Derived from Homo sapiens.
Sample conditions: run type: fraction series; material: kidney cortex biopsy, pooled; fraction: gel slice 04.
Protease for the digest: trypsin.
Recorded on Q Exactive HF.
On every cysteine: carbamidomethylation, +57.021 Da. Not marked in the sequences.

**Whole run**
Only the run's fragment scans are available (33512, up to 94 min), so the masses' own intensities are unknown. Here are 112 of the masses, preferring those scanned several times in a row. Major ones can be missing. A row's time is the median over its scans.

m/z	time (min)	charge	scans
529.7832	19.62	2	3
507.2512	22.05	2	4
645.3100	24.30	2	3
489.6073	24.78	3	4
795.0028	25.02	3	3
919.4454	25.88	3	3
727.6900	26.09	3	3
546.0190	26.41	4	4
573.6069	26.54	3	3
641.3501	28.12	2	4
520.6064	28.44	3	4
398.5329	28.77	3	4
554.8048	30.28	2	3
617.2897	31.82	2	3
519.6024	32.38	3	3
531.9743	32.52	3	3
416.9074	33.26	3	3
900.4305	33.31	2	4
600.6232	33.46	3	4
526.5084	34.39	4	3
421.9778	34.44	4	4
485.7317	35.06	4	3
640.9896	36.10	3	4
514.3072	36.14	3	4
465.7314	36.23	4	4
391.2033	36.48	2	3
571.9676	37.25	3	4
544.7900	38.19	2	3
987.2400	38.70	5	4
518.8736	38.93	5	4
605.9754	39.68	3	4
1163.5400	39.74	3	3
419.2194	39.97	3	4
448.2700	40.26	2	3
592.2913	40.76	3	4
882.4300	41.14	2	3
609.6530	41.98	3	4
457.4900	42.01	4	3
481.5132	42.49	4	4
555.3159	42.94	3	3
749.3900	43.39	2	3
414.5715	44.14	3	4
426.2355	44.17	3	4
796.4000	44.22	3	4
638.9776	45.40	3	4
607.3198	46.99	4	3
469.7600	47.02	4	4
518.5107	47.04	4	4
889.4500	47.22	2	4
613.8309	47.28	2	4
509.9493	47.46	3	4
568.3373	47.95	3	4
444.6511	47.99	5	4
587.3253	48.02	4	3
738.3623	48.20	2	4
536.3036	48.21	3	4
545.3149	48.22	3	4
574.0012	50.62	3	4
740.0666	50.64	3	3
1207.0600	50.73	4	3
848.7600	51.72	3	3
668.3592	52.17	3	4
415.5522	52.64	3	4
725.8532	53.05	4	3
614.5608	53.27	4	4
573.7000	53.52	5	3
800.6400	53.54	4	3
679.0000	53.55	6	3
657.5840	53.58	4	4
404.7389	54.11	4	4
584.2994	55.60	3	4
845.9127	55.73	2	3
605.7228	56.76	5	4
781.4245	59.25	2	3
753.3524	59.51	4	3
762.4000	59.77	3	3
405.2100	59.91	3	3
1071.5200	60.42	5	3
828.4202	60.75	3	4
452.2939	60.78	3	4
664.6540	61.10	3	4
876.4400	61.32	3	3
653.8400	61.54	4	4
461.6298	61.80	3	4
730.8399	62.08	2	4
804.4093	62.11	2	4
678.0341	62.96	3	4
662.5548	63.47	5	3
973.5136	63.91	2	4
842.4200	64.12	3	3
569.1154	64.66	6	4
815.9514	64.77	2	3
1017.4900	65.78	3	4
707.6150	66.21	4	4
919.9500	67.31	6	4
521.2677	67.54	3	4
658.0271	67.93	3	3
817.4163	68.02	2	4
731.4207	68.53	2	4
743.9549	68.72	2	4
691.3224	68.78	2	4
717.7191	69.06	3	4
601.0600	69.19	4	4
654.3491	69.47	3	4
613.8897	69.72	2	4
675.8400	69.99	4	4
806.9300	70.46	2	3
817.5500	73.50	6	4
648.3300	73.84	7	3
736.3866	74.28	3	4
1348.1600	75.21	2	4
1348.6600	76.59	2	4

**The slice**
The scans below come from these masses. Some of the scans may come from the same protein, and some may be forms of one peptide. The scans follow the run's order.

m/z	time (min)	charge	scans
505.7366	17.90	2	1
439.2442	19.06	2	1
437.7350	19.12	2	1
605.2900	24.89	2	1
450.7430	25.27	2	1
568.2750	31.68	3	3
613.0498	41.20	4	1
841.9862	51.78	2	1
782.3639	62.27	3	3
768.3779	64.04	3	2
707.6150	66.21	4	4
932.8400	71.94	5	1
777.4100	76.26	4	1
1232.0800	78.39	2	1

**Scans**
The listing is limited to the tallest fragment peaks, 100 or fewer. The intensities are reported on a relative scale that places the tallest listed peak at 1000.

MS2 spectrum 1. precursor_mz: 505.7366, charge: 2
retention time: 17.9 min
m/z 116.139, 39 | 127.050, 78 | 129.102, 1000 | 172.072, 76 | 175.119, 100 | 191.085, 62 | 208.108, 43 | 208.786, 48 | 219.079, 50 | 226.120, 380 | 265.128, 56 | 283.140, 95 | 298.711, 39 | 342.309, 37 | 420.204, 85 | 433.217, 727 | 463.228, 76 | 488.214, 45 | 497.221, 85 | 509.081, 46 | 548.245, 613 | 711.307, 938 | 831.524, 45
Annotated peaks: [(175.119, "y1+ +R"), (433.217, "y4+ +GSN"), (548.245, "y5+ +D"), (711.307, "y6+ +Y"), (420.204, "y7++ +K"), (172.072, "b2+ +GN"), (463.228, "b4+ +KY"), (208.108, "y4-H2O++"), (283.140, "b3-NH3+"), (497.221, "p-NH3++")]
Best hit: GNKYDGSNR
Chance of being right: 99%
Close rivals: none found
Source protein: Low-density lipoprotein receptor-related protein 2 (LRP2, P98164)

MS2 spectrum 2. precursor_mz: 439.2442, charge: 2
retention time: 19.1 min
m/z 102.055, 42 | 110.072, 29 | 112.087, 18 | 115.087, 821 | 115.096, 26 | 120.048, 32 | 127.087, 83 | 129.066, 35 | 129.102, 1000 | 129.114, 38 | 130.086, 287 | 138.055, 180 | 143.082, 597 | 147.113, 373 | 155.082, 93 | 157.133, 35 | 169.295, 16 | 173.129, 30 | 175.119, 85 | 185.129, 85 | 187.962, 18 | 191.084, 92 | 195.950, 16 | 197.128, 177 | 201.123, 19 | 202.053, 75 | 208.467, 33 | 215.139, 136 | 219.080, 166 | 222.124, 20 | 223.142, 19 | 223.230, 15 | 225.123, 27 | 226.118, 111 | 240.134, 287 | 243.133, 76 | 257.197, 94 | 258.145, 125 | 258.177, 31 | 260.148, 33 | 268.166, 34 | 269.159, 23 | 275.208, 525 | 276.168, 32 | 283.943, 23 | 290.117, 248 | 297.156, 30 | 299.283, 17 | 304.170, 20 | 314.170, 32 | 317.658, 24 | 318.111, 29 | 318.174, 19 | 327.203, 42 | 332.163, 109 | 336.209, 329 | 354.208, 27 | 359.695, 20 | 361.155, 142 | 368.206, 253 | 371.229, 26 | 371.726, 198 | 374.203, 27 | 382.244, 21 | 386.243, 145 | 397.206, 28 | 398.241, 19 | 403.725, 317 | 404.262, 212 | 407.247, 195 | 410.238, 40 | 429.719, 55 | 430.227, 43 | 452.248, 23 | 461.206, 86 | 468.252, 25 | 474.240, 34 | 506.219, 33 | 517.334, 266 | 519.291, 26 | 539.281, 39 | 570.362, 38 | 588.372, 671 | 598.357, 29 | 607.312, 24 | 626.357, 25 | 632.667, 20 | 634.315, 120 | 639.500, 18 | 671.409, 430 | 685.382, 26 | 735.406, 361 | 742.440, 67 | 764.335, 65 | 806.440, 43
Annotated peaks: [(147.113, "y1+ +K"), (275.208, "y2+ +K"), (517.334, "y4+ +LE"), (588.372, "y5+ +A"), (735.406, "y6+ +M[+15.9949]"), (368.206, "y6++"), (806.440, "y7+ +A"), (403.725, "y7++"), (143.082, "b2+ +AA"), (290.117, "b3+ +M[+15.9949]"), (361.155, "b4+ +A"), (474.240, "b5+ +L"), (129.102, "y1-H2O+"), (130.086, "y1-NH3+"), (257.197, "y2-H2O+"), (386.243, "y3-H2O+"), (570.362, "y5-H2O+"), (671.409, "y6-CH4SO+"), (336.209, "y6-CH4SO++"), (359.695, "y6-NH3++"), (371.726, "y7-CH4SO++"), (226.118, "b3-CH4SO+"), (297.156, "b4-CH4SO+"), (410.238, "b5-CH4SO+"), (539.281, "b6-CH4SO+"), (115.087, "a2+"), (407.247, "p-CH4SO++"), (157.133, "internal AL-CO"), (185.129, "internal AL"), (191.084, "internal AM[+15.9949]-CO"), (215.139, "internal LE-CO"), (219.080, "internal AM[+15.9949]"), (225.123, "internal LE-H2O"), (240.134, "internal EK-H2O"), (243.133, "internal LE"), (258.145, "internal EK"), (314.170, "internal ALE"), (332.163, "internal M[+15.9949]AL"), (371.229, "internal LEK"), (461.206, "internal M[+15.9949]ALE"), (102.055, "E immonium")]
Best hit: AAM[+15.9949]ALEKK
Chance of being right: 99%
Close rivals: none found
Source protein: Ferritin light chain (FTL, P02792)

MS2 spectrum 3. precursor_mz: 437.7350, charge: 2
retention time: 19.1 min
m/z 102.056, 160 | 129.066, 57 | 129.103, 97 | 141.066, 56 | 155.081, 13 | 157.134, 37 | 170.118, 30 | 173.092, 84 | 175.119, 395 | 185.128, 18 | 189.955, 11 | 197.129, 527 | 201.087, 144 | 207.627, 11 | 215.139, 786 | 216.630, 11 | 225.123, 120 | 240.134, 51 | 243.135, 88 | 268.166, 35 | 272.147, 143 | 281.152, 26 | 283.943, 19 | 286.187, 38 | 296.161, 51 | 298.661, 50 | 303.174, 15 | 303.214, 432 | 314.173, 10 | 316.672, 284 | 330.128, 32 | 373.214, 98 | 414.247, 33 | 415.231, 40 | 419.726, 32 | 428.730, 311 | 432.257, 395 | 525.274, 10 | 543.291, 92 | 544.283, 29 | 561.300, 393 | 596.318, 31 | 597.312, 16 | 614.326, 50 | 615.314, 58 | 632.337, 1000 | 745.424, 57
Annotated peaks: [(175.119, "y1+ +R"), (303.214, "y2+ +K"), (432.257, "y3+ +E"), (561.300, "y4+ +E"), (281.152, "y4++"), (632.337, "y5+ +A"), (316.672, "y5++"), (745.424, "y6+ +L"), (373.214, "y6++"), (243.135, "b2+ +EL"), (314.173, "b3+ +A"), (286.187, "y2-NH3+"), (414.247, "y3-H2O+"), (415.231, "y3-NH3+"), (543.291, "y4-H2O+"), (272.147, "y4-H2O++"), (614.326, "y5-H2O+"), (615.314, "y5-NH3+"), (225.123, "b2-H2O+"), (296.161, "b3-H2O+"), (102.056, "a1+"), (215.139, "a2+"), (428.730, "p-H2O++"), (157.134, "internal LA-CO"), (173.092, "internal AE-CO"), (185.128, "internal LA"), (201.087, "internal AE"), (330.128, "internal AEE")]
Best hit: ELAEEKR
Chance of being right: 99%
Close rivals: none found
Source protein: Ferritin light chain (FTL, P02792)

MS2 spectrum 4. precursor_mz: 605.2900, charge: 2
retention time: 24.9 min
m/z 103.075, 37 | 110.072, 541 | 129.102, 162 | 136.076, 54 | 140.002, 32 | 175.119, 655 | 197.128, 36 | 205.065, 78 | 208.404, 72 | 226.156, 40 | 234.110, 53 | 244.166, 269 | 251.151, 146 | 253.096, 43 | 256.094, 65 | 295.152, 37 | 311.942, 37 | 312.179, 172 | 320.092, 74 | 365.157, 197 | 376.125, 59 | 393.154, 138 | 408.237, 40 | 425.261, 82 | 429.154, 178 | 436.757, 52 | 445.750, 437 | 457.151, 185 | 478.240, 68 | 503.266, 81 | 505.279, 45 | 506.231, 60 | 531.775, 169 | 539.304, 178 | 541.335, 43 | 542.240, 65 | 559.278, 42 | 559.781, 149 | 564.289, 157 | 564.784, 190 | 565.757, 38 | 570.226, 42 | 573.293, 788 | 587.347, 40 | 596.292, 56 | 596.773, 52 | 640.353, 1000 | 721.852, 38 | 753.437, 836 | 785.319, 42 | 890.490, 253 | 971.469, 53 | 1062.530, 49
Annotated peaks: [(175.119, "y1+ +R"), (312.179, "y2+ +H"), (425.261, "y3+ +L"), (539.304, "y4+ +N"), (640.353, "y5+ +T"), (753.437, "y6+ +L"), (890.490, "y7+ +H"), (445.750, "y7++"), (503.266, "y8++ +D"), (1062.530, "y9+ +G"), (531.775, "y9++"), (205.065, "b2+ +M[+15.9949]G"), (320.092, "b3+ +D"), (457.151, "b4+ +H"), (570.226, "b5+ +L"), (785.319, "b7+ +TN"), (295.152, "y2-NH3+"), (408.237, "y3-NH3+"), (256.094, "b3-CH4SO+"), (393.154, "b4-CH4SO+"), (971.469, "b9-CH4SO+"), (429.154, "a4+"), (542.240, "a5+"), (573.293, "p-CH4SO++"), (596.292, "p-H2O++"), (596.773, "p-NH3++"), (251.151, "internal HL"), (110.072, "H immonium")]
Best hit: M[+15.9949]GDHLTNLHR
Chance of being right: 90%
Close rivals: none found
Source protein: Ferritin light chain (FTL, P02792)

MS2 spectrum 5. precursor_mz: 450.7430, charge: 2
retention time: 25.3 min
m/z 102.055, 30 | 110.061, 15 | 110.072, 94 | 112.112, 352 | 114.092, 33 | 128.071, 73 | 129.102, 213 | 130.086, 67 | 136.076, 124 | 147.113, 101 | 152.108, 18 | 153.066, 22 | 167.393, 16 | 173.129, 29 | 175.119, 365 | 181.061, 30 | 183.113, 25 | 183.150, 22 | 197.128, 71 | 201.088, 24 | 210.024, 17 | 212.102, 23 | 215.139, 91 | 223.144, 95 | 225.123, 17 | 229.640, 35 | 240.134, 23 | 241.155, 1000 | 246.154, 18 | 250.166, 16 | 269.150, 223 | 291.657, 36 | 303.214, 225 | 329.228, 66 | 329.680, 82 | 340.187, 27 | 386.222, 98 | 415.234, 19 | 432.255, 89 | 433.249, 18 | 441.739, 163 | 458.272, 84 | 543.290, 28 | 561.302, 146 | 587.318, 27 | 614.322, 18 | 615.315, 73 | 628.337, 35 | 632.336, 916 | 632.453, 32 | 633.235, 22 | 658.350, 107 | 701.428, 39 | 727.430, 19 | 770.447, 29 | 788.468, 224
Annotated peaks: [(175.119, "y1+ +R"), (303.214, "y2+ +K"), (432.255, "y3+ +E"), (561.302, "y4+ +E"), (340.187, "b3+ +IPE"), (415.234, "y3-NH3+"), (543.290, "y4-H2O+"), (183.150, "a2+"), (441.739, "p-H2O++"), (102.055, "E immonium")]
Best hit: IPEEEKR
Chance of being right: 80%
Close rivals: IEPEEKR 10%
Source protein: Integrin alpha-10 (ITGA10, O75578), if the peptide is right

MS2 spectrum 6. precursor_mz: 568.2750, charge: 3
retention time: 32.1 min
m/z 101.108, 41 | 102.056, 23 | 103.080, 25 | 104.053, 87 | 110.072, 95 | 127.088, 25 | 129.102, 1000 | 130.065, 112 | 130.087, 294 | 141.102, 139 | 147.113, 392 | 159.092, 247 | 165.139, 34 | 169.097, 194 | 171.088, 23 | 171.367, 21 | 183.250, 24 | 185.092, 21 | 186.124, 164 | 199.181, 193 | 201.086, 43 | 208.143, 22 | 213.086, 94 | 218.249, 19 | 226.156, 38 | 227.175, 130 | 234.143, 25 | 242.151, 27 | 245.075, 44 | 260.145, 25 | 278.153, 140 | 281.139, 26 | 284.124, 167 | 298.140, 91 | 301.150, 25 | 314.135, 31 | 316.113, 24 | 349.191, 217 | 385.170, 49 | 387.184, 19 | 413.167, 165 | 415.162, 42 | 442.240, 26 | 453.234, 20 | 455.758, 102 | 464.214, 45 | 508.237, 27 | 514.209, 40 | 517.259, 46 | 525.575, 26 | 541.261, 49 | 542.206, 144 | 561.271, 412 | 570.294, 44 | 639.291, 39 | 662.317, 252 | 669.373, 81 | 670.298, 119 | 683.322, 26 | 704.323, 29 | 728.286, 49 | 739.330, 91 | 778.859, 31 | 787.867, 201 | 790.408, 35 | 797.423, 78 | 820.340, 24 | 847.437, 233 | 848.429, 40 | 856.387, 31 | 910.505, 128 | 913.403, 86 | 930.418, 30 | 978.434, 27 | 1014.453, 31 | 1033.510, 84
Annotated peaks: [(147.113, "y1+ +K"), (278.153, "y2+ +M"), (349.191, "y3+ +A"), (464.214, "y4+ +D"), (561.271, "y5+ +P"), (281.139, "y5++"), (662.317, "y6+ +T"), (790.408, "y7+ +K"), (847.437, "y8+ +G"), (1033.510, "y9+ +W"), (517.259, "y9++"), (639.291, "y11++ +DE"), (739.330, "y13++ +AE"), (787.867, "y14++ +P"), (525.575, "y14+++"), (226.156, "b2+ +KP"), (541.261, "b5+ +AED"), (670.298, "b6+ +E"), (856.387, "b7+ +W"), (913.403, "b8+ +G"), (778.859, "b14++"), (129.102, "y1-H2O+"), (130.087, "y1-NH3+"), (260.145, "y2-H2O+"), (208.143, "b2-H2O+"), (704.323, "b13-H2O++"), (101.108, "a1+"), (141.102, "internal PA-CO"), (169.097, "internal PA"), (185.092, "internal PD-CO"), (186.124, "internal GK"), (201.086, "internal AE"), (213.086, "internal PD"), (245.075, "internal ED"), (284.124, "internal PDA"), (298.140, "internal PAE"), (314.135, "internal TPD"), (316.113, "internal AED"), (385.170, "internal TPDA"), (413.167, "internal PAED"), (415.162, "internal PDAM"), (542.206, "internal PAEDE"), (728.286, "internal PAEDEW"), (102.056, "E immonium"), (104.053, "M immonium"), (159.092, "W immonium")]
Best hit: KPAEDEWGKTPDAMK
Chance of being right: 99%
Close rivals: none found
Source protein: Ferritin light chain (FTL, P02792)

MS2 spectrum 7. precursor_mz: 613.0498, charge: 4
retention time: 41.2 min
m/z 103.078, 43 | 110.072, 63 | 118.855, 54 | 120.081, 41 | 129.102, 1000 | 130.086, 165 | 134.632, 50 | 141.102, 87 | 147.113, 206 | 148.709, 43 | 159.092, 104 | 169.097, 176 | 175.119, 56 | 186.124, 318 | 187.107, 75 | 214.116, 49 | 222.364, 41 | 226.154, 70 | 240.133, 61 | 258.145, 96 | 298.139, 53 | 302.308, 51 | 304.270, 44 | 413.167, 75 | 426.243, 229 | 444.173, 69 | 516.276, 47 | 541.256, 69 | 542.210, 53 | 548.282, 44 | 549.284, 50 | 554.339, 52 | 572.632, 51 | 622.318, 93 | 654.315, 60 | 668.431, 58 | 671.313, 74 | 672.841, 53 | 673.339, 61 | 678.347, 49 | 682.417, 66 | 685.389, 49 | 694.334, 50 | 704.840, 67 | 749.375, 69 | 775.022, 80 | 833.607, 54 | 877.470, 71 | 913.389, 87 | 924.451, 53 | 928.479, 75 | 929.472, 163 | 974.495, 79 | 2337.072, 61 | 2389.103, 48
Relative to scan 6, this peptide measures about 746.37 Da heavier. Recurring here: that scan's b2+, b5+, b8+ and y1+. Moved by the same mass, divided by the ion's charge: scan 6's y5++ to 654.315 (y12++ here).
Annotated peaks: [(147.113, "y1+ +K"), (678.347, "y6+"), (749.375, "y7+ +A"), (877.470, "y8+ +K"), (548.282, "y10++ +AM[+15.9949]"), (654.315, "y12++ +PD"), (704.840, "y13++ +T"), (226.154, "b2+ +KP"), (541.256, "b5+ +AED"), (913.389, "b8+ +EWG"), (129.102, "y1-H2O+"), (130.086, "y1-NH3+"), (258.145, "y2-H2O+"), (516.276, "y10-CH4SO++"), (622.318, "y12-CH4SO++"), (672.841, "y13-CH4SO++"), (298.139, "internal PAE"), (413.167, "internal PAED"), (159.092, "W immonium"), (673.339, "y13-CH4SO++ 13C")]
Best hit: KPAEDEWGKTPDAM[+15.9949]KAAM[+15.9949]ALEK
Chance of being right: 90%
Close rivals: none found
Source protein: Ferritin light chain (FTL, P02792)

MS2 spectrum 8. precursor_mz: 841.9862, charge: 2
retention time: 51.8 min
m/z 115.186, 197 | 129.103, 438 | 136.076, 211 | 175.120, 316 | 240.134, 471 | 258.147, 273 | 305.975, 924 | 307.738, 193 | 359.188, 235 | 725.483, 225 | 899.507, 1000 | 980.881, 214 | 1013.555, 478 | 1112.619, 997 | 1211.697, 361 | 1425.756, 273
Annotated peaks: [(175.120, "y1+ +R"), (899.507, "y7+"), (1013.555, "y8+ +N"), (1112.619, "y9+ +V"), (1211.697, "y10+ +V"), (258.147, "b2+ +EK"), (359.188, "b3+ +T"), (240.134, "b2-H2O+")]
Best hit: EKTLVVNPWLTQVR
Chance of being right: 99%
Close rivals: none found
Source protein: Low-density lipoprotein receptor-related protein 2 (LRP2, P98164)

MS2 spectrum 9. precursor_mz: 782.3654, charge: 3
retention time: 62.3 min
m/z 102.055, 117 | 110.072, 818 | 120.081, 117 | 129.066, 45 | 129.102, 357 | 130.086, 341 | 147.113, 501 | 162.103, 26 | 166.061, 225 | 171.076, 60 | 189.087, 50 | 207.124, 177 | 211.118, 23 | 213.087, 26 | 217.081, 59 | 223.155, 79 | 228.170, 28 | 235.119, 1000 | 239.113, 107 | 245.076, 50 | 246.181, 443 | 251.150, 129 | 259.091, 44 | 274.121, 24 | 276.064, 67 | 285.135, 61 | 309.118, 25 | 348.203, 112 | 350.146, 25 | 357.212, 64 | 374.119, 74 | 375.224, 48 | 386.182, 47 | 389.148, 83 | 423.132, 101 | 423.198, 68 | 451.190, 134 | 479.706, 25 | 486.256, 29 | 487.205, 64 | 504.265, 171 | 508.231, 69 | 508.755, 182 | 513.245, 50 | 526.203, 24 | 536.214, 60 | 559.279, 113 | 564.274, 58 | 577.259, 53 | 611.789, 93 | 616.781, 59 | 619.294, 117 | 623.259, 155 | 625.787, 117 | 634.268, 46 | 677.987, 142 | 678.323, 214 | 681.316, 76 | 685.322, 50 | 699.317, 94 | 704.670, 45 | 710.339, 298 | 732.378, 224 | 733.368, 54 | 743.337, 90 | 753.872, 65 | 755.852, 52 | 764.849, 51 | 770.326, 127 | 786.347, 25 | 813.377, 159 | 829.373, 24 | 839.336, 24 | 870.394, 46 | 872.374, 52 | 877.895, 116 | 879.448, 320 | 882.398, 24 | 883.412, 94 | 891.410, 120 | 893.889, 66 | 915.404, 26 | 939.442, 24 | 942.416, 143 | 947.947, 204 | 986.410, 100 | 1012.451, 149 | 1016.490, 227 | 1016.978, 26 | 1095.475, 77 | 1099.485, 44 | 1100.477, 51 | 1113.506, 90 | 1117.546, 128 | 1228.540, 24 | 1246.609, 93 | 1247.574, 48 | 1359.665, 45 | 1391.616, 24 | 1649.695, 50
Annotated peaks: [(147.113, "y1+ +K"), (246.181, "y2+ +V"), (375.224, "y3+ +E"), (504.265, "y4+ +E"), (619.294, "y5+ +D"), (732.378, "y6+ +L"), (879.448, "y7+ +F"), (1016.490, "y8+ +H"), (508.755, "y8++"), (1117.546, "y9+ +T"), (559.279, "y9++"), (1246.609, "y10+ +E"), (1359.665, "y11+ +L"), (753.872, "y12++ +F"), (891.410, "y14++ +CD"), (947.947, "y15++ +L"), (677.987, "y16+++ +H"), (710.339, "y17+++ +P"), (217.081, "b2+ +TD"), (451.190, "b4+ +PH"), (564.274, "b5+ +L"), (839.336, "b7+ +CD"), (986.410, "b8+ +F"), (1099.485, "b9+ +L"), (1228.540, "b10+ +E"), (129.102, "y1-H2O+"), (130.086, "y1-NH3+"), (228.170, "y2-H2O+"), (357.212, "y3-H2O+"), (486.256, "y4-H2O+"), (882.398, "y14-H2O++"), (939.442, "y15-NH3++"), (1113.506, "y18-H2O++"), (189.087, "a2+"), (423.198, "a4+"), (207.124, "internal PH-CO"), (211.118, "internal TH-CO"), (213.087, "internal DP"), (223.155, "internal HL-CO"), (235.119, "internal PH"), (239.113, "internal TH"), (245.076, "internal DE"), (251.150, "internal HL"), (259.091, "internal EE"), (274.121, "internal LC"), (276.064, "internal CD"), (285.135, "internal HF"), (348.203, "internal PHL"), (350.146, "internal DPH"), (374.119, "internal DEE"), (386.182, "internal THF"), (389.148, "internal LCD"), (423.132, "internal CDF"), (487.205, "internal LDEE"), (508.231, "internal PHLC"), (513.245, "internal HFLD"), (526.203, "internal HLCD"), (536.214, "internal LCDF"), (623.259, "internal PHLCD"), (770.326, "internal PHLCDF"), (102.055, "E immonium"), (110.072, "H immonium"), (120.081, "F immonium"), (678.323, "y16+++ 13C")]
Best hit: TDPHLCDFLETHFLDEEVK
Chance of being right: 99%
Close rivals: none found
Source protein: Ferritin light chain (FTL, P02792)

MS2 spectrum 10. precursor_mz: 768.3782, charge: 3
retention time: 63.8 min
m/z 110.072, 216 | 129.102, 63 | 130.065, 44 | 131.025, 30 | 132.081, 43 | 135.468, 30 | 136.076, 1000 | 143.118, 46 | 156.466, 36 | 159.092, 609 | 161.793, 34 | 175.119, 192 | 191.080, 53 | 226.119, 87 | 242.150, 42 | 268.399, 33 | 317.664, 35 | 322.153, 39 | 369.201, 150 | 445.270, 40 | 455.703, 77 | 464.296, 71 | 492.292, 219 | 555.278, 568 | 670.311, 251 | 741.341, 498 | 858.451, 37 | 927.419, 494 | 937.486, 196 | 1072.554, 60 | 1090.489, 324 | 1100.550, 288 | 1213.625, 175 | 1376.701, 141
Annotated peaks: [(175.119, "y1+ +R"), (369.201, "y3+ +GH"), (555.278, "y4+ +W"), (670.311, "y5+ +D"), (741.341, "y6+ +A"), (927.419, "y7+ +W"), (1090.489, "y8+ +Y"), (242.150, "b3+ +GLA"), (492.292, "b5+ +LH"), (937.486, "b9+"), (1100.550, "b10+ +Y"), (1213.625, "b11+ +L"), (1376.701, "b12+ +Y"), (455.703, "y7-NH3++"), (143.118, "a2+"), (464.296, "a5+"), (1072.554, "a10+"), (226.119, "internal PQ"), (110.072, "H immonium"), (136.076, "Y immonium"), (159.092, "W immonium")]
Best hit: GLALHPQYGYLYWADWGHR
Chance of being right: 99%
Close rivals: none found
Source protein: Low-density lipoprotein receptor-related protein 2 (LRP2, P98164)

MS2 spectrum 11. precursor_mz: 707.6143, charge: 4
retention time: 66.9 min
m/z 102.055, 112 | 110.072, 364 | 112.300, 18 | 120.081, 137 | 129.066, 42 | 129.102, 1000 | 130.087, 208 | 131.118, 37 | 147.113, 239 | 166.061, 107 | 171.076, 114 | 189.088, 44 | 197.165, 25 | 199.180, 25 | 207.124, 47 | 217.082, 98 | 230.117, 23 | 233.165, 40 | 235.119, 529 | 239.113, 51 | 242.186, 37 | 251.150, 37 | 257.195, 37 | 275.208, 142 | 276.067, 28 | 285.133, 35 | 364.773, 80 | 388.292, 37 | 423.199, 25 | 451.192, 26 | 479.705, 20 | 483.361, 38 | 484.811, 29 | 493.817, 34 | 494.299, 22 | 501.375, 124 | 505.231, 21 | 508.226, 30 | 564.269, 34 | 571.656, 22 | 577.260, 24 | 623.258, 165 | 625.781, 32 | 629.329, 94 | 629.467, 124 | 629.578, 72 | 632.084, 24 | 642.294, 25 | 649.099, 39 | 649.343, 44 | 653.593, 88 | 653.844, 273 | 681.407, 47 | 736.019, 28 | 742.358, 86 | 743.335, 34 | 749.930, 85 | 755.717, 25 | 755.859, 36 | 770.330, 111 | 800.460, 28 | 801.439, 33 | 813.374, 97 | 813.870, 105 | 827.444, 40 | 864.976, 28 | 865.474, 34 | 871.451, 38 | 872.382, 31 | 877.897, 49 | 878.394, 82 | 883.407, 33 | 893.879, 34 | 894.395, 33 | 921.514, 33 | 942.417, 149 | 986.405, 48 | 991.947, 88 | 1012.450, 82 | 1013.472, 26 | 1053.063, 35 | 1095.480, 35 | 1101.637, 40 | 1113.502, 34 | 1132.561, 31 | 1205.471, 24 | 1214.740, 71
Compared with scan 9, this peptide measures about 482.35 Da heavier. Recurring here: that scan's b2+, b4+, b5+, b8+ and y1+. Moved by the same mass, divided by the ion's charge: that scan's y5+ to 1101.637 (y9+ here), y6+ to 1214.740 (y10+ here), y8++ to 749.930 (y12++ here), y9++ to 800.460 (y13++ here).
Annotated peaks: [(147.113, "y1+ +K"), (275.208, "y2+ +K"), (388.292, "y3+ +I"), (501.375, "y4+ +L"), (629.467, "y5+ +K"), (364.773, "y6++ +V"), (493.817, "y8++ +EE"), (1101.637, "y9+ +D"), (1214.740, "y10+ +L"), (681.407, "y11++ +F"), (749.930, "y12++ +H"), (800.460, "y13++ +T"), (864.976, "y14++ +E"), (921.514, "y15++ +L"), (629.329, "y20++++"), (653.593, "y21++++ +P"), (217.082, "b2+ +TD"), (451.192, "b4+ +PH"), (564.269, "b5+ +L"), (986.405, "b8+ +CDF"), (129.102, "y1-H2O+"), (130.087, "y1-NH3+"), (257.195, "y2-H2O+"), (483.361, "y4-H2O+"), (484.811, "y8-H2O++"), (189.088, "a2+"), (423.199, "a4+"), (505.231, "internal DFLE"), (623.258, "internal PHLCD"), (770.330, "internal PHLCDF"), (102.055, "E immonium"), (110.072, "H immonium"), (120.081, "F immonium"), (629.578, "y20++++ 13C"), (865.474, "y14++ 13C")]
Best hit: TDPHLCDFLETHFLDEEVKLIKK
Chance of being right: 99%
Close rivals: none found
Source protein: Ferritin light chain (FTL, P02792)

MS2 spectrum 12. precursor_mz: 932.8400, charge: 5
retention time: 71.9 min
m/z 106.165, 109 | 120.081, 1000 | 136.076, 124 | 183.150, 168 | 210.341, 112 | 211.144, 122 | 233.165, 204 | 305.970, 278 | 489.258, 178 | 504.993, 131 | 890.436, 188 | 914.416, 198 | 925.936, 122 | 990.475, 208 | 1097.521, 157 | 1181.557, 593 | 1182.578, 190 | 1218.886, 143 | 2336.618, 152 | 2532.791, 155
Annotated peaks: none made
Best hit: unassigned

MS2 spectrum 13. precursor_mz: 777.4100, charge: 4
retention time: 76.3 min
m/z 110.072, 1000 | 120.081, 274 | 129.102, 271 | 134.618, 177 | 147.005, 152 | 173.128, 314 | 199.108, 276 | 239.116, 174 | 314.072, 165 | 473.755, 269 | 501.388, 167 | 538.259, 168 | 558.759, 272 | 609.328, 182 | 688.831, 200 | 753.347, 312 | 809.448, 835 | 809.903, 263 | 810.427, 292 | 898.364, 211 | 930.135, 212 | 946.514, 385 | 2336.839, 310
Annotated peaks: [(609.328, "y5+"), (809.448, "y7+ +SL"), (946.514, "y8+ +H"), (473.755, "y8++"), (173.128, "a2+"), (110.072, "H immonium"), (120.081, "F immonium")]
Best hit: LSPETSLHEAHNLFELLNLHSLFVTSR as its M+2 isotope
Chance of being right: 40%
Close rivals: LSPETSLHEAHN[+0.9840]LFELLNLHSLFVTSR as its M+1 isotope 10%; LSPETSLHEAHNLFELLN[+0.9840]LHSLFVTSR as its M+1 isotope 5%
Source protein: Chloride channel protein ClC-Kb (CLCNKB, P51801), if the peptide is right

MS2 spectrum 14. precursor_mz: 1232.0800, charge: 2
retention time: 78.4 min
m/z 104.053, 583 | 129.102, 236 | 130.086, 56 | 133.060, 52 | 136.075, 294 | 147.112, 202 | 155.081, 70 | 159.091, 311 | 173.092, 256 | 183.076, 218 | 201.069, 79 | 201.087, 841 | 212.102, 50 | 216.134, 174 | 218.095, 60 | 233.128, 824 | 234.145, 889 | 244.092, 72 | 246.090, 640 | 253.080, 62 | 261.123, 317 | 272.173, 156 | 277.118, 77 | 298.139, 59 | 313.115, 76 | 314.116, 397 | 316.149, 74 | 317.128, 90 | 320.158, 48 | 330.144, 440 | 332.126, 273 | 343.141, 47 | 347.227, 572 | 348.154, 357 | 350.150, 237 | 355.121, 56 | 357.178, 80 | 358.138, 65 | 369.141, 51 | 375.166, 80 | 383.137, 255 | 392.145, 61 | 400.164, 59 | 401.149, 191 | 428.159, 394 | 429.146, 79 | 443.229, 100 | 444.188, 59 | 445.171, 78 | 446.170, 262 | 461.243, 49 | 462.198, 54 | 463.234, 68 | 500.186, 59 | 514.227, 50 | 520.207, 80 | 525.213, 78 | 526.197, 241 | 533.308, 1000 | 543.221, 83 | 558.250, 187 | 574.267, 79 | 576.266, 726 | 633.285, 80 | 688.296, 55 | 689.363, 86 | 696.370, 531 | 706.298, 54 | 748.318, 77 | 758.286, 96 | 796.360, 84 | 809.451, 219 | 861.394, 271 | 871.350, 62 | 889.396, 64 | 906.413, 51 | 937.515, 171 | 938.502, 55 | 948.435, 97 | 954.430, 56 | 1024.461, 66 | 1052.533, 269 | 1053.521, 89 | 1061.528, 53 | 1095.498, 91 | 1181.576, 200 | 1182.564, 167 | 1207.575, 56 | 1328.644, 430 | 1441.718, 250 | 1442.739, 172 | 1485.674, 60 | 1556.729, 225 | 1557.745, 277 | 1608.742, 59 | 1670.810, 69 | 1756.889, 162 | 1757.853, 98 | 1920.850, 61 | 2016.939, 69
Annotated peaks: [(147.112, "y1+ +K"), (234.145, "y2+ +S"), (347.227, "y3+ +I"), (533.308, "y4+ +W"), (696.370, "y5+ +Y"), (809.451, "y6+ +L"), (937.515, "y7+ +Q"), (1052.533, "y8+ +D"), (1181.576, "y9+ +E"), (1328.644, "y10+ +F"), (1441.718, "y11+ +I"), (1756.889, "y14+ +SLD"), (201.087, "b2+ +EA"), (332.126, "b3+ +M"), (446.170, "b4+ +N"), (543.221, "b5+ +P"), (706.298, "b6+ +Y"), (906.413, "b8+ +SL"), (129.102, "y1-H2O+"), (130.086, "y1-NH3+"), (216.134, "y2-H2O+"), (183.076, "b2-H2O+"), (314.116, "b3-H2O+"), (428.159, "b4-H2O+"), (429.146, "b4-NH3+"), (525.213, "b5-H2O+"), (526.197, "b5-NH3+"), (173.092, "a2+"), (212.102, "internal NP"), (218.095, "internal MN-CO"), (233.128, "internal PY-CO"), (244.092, "internal DQ"), (246.090, "internal MN"), (261.123, "internal PY"), (277.118, "internal FE"), (298.139, "internal SLD-H2O"), (316.149, "internal SLD"), (317.128, "internal AMN"), (330.144, "internal PYS-H2O"), (343.141, "internal MNP"), (348.154, "internal PYS"), (350.150, "internal YW"), (357.178, "internal DQL"), (375.166, "internal NPY"), (392.145, "internal FED"), (462.198, "internal NPYS"), (463.234, "internal LYW"), (576.266, "internal PYSLD"), (104.053, "M immonium"), (136.075, "Y immonium"), (159.091, "W immonium")]
Best hit: EAMNPYSLDIFEDQLYWISK as its M+1 isotope
Chance of being right: 55%
Close rivals: none found
Source protein: Low-density lipoprotein receptor-related protein 2 (LRP2, P98164), if the peptide is right

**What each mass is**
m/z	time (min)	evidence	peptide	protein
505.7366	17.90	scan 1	GNKYDGSNR	LRP2
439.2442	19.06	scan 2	AAM[+15.9949]ALEKK	FTL
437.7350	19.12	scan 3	ELAEEKR	FTL
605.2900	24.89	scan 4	M[+15.9949]GDHLTNLHR	FTL
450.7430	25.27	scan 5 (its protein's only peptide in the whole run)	IPEEEKR (uncertain)	ITGA10, if the peptide is right (rests on one peptide)
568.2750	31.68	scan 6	KPAEDEWGKTPDAMK	FTL
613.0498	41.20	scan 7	KPAEDEWGKTPDAM[+15.9949]KAAM[+15.9949]ALEK	FTL
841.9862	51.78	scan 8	EKTLVVNPWLTQVR	LRP2
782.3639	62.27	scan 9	TDPHLCDFLETHFLDEEVK	FTL
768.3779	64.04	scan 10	GLALHPQYGYLYWADWGHR	LRP2
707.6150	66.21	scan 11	TDPHLCDFLETHFLDEEVKLIKK	FTL
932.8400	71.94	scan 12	unknown	-
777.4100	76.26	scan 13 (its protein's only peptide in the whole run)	LSPETSLHEAHNLFELLNLHSLFVTSR as its M+2 isotope (only a guess)	CLCNKB, if the peptide is right (rests on one peptide)
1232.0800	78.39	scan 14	EAMNPYSLDIFEDQLYWISK as its M+1 isotope (uncertain)	LRP2, if the peptide is right

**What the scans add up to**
- Scans 1, 8 and 10: 3 peptides of Low-density lipoprotein receptor-related protein 2 (LRP2, P98164). These scans cover residues 3325-3343, 3433-3441 and 4306-4319 of its 4655 residues. Scan 14 may belong here too.
- Scans 2, 3, 4, 6, 7, 9 and 11: 7 peptides of Ferritin light chain (FTL, P02792). These scans cover residues 54-60, 84-106 and 122-154 of its 175 residues.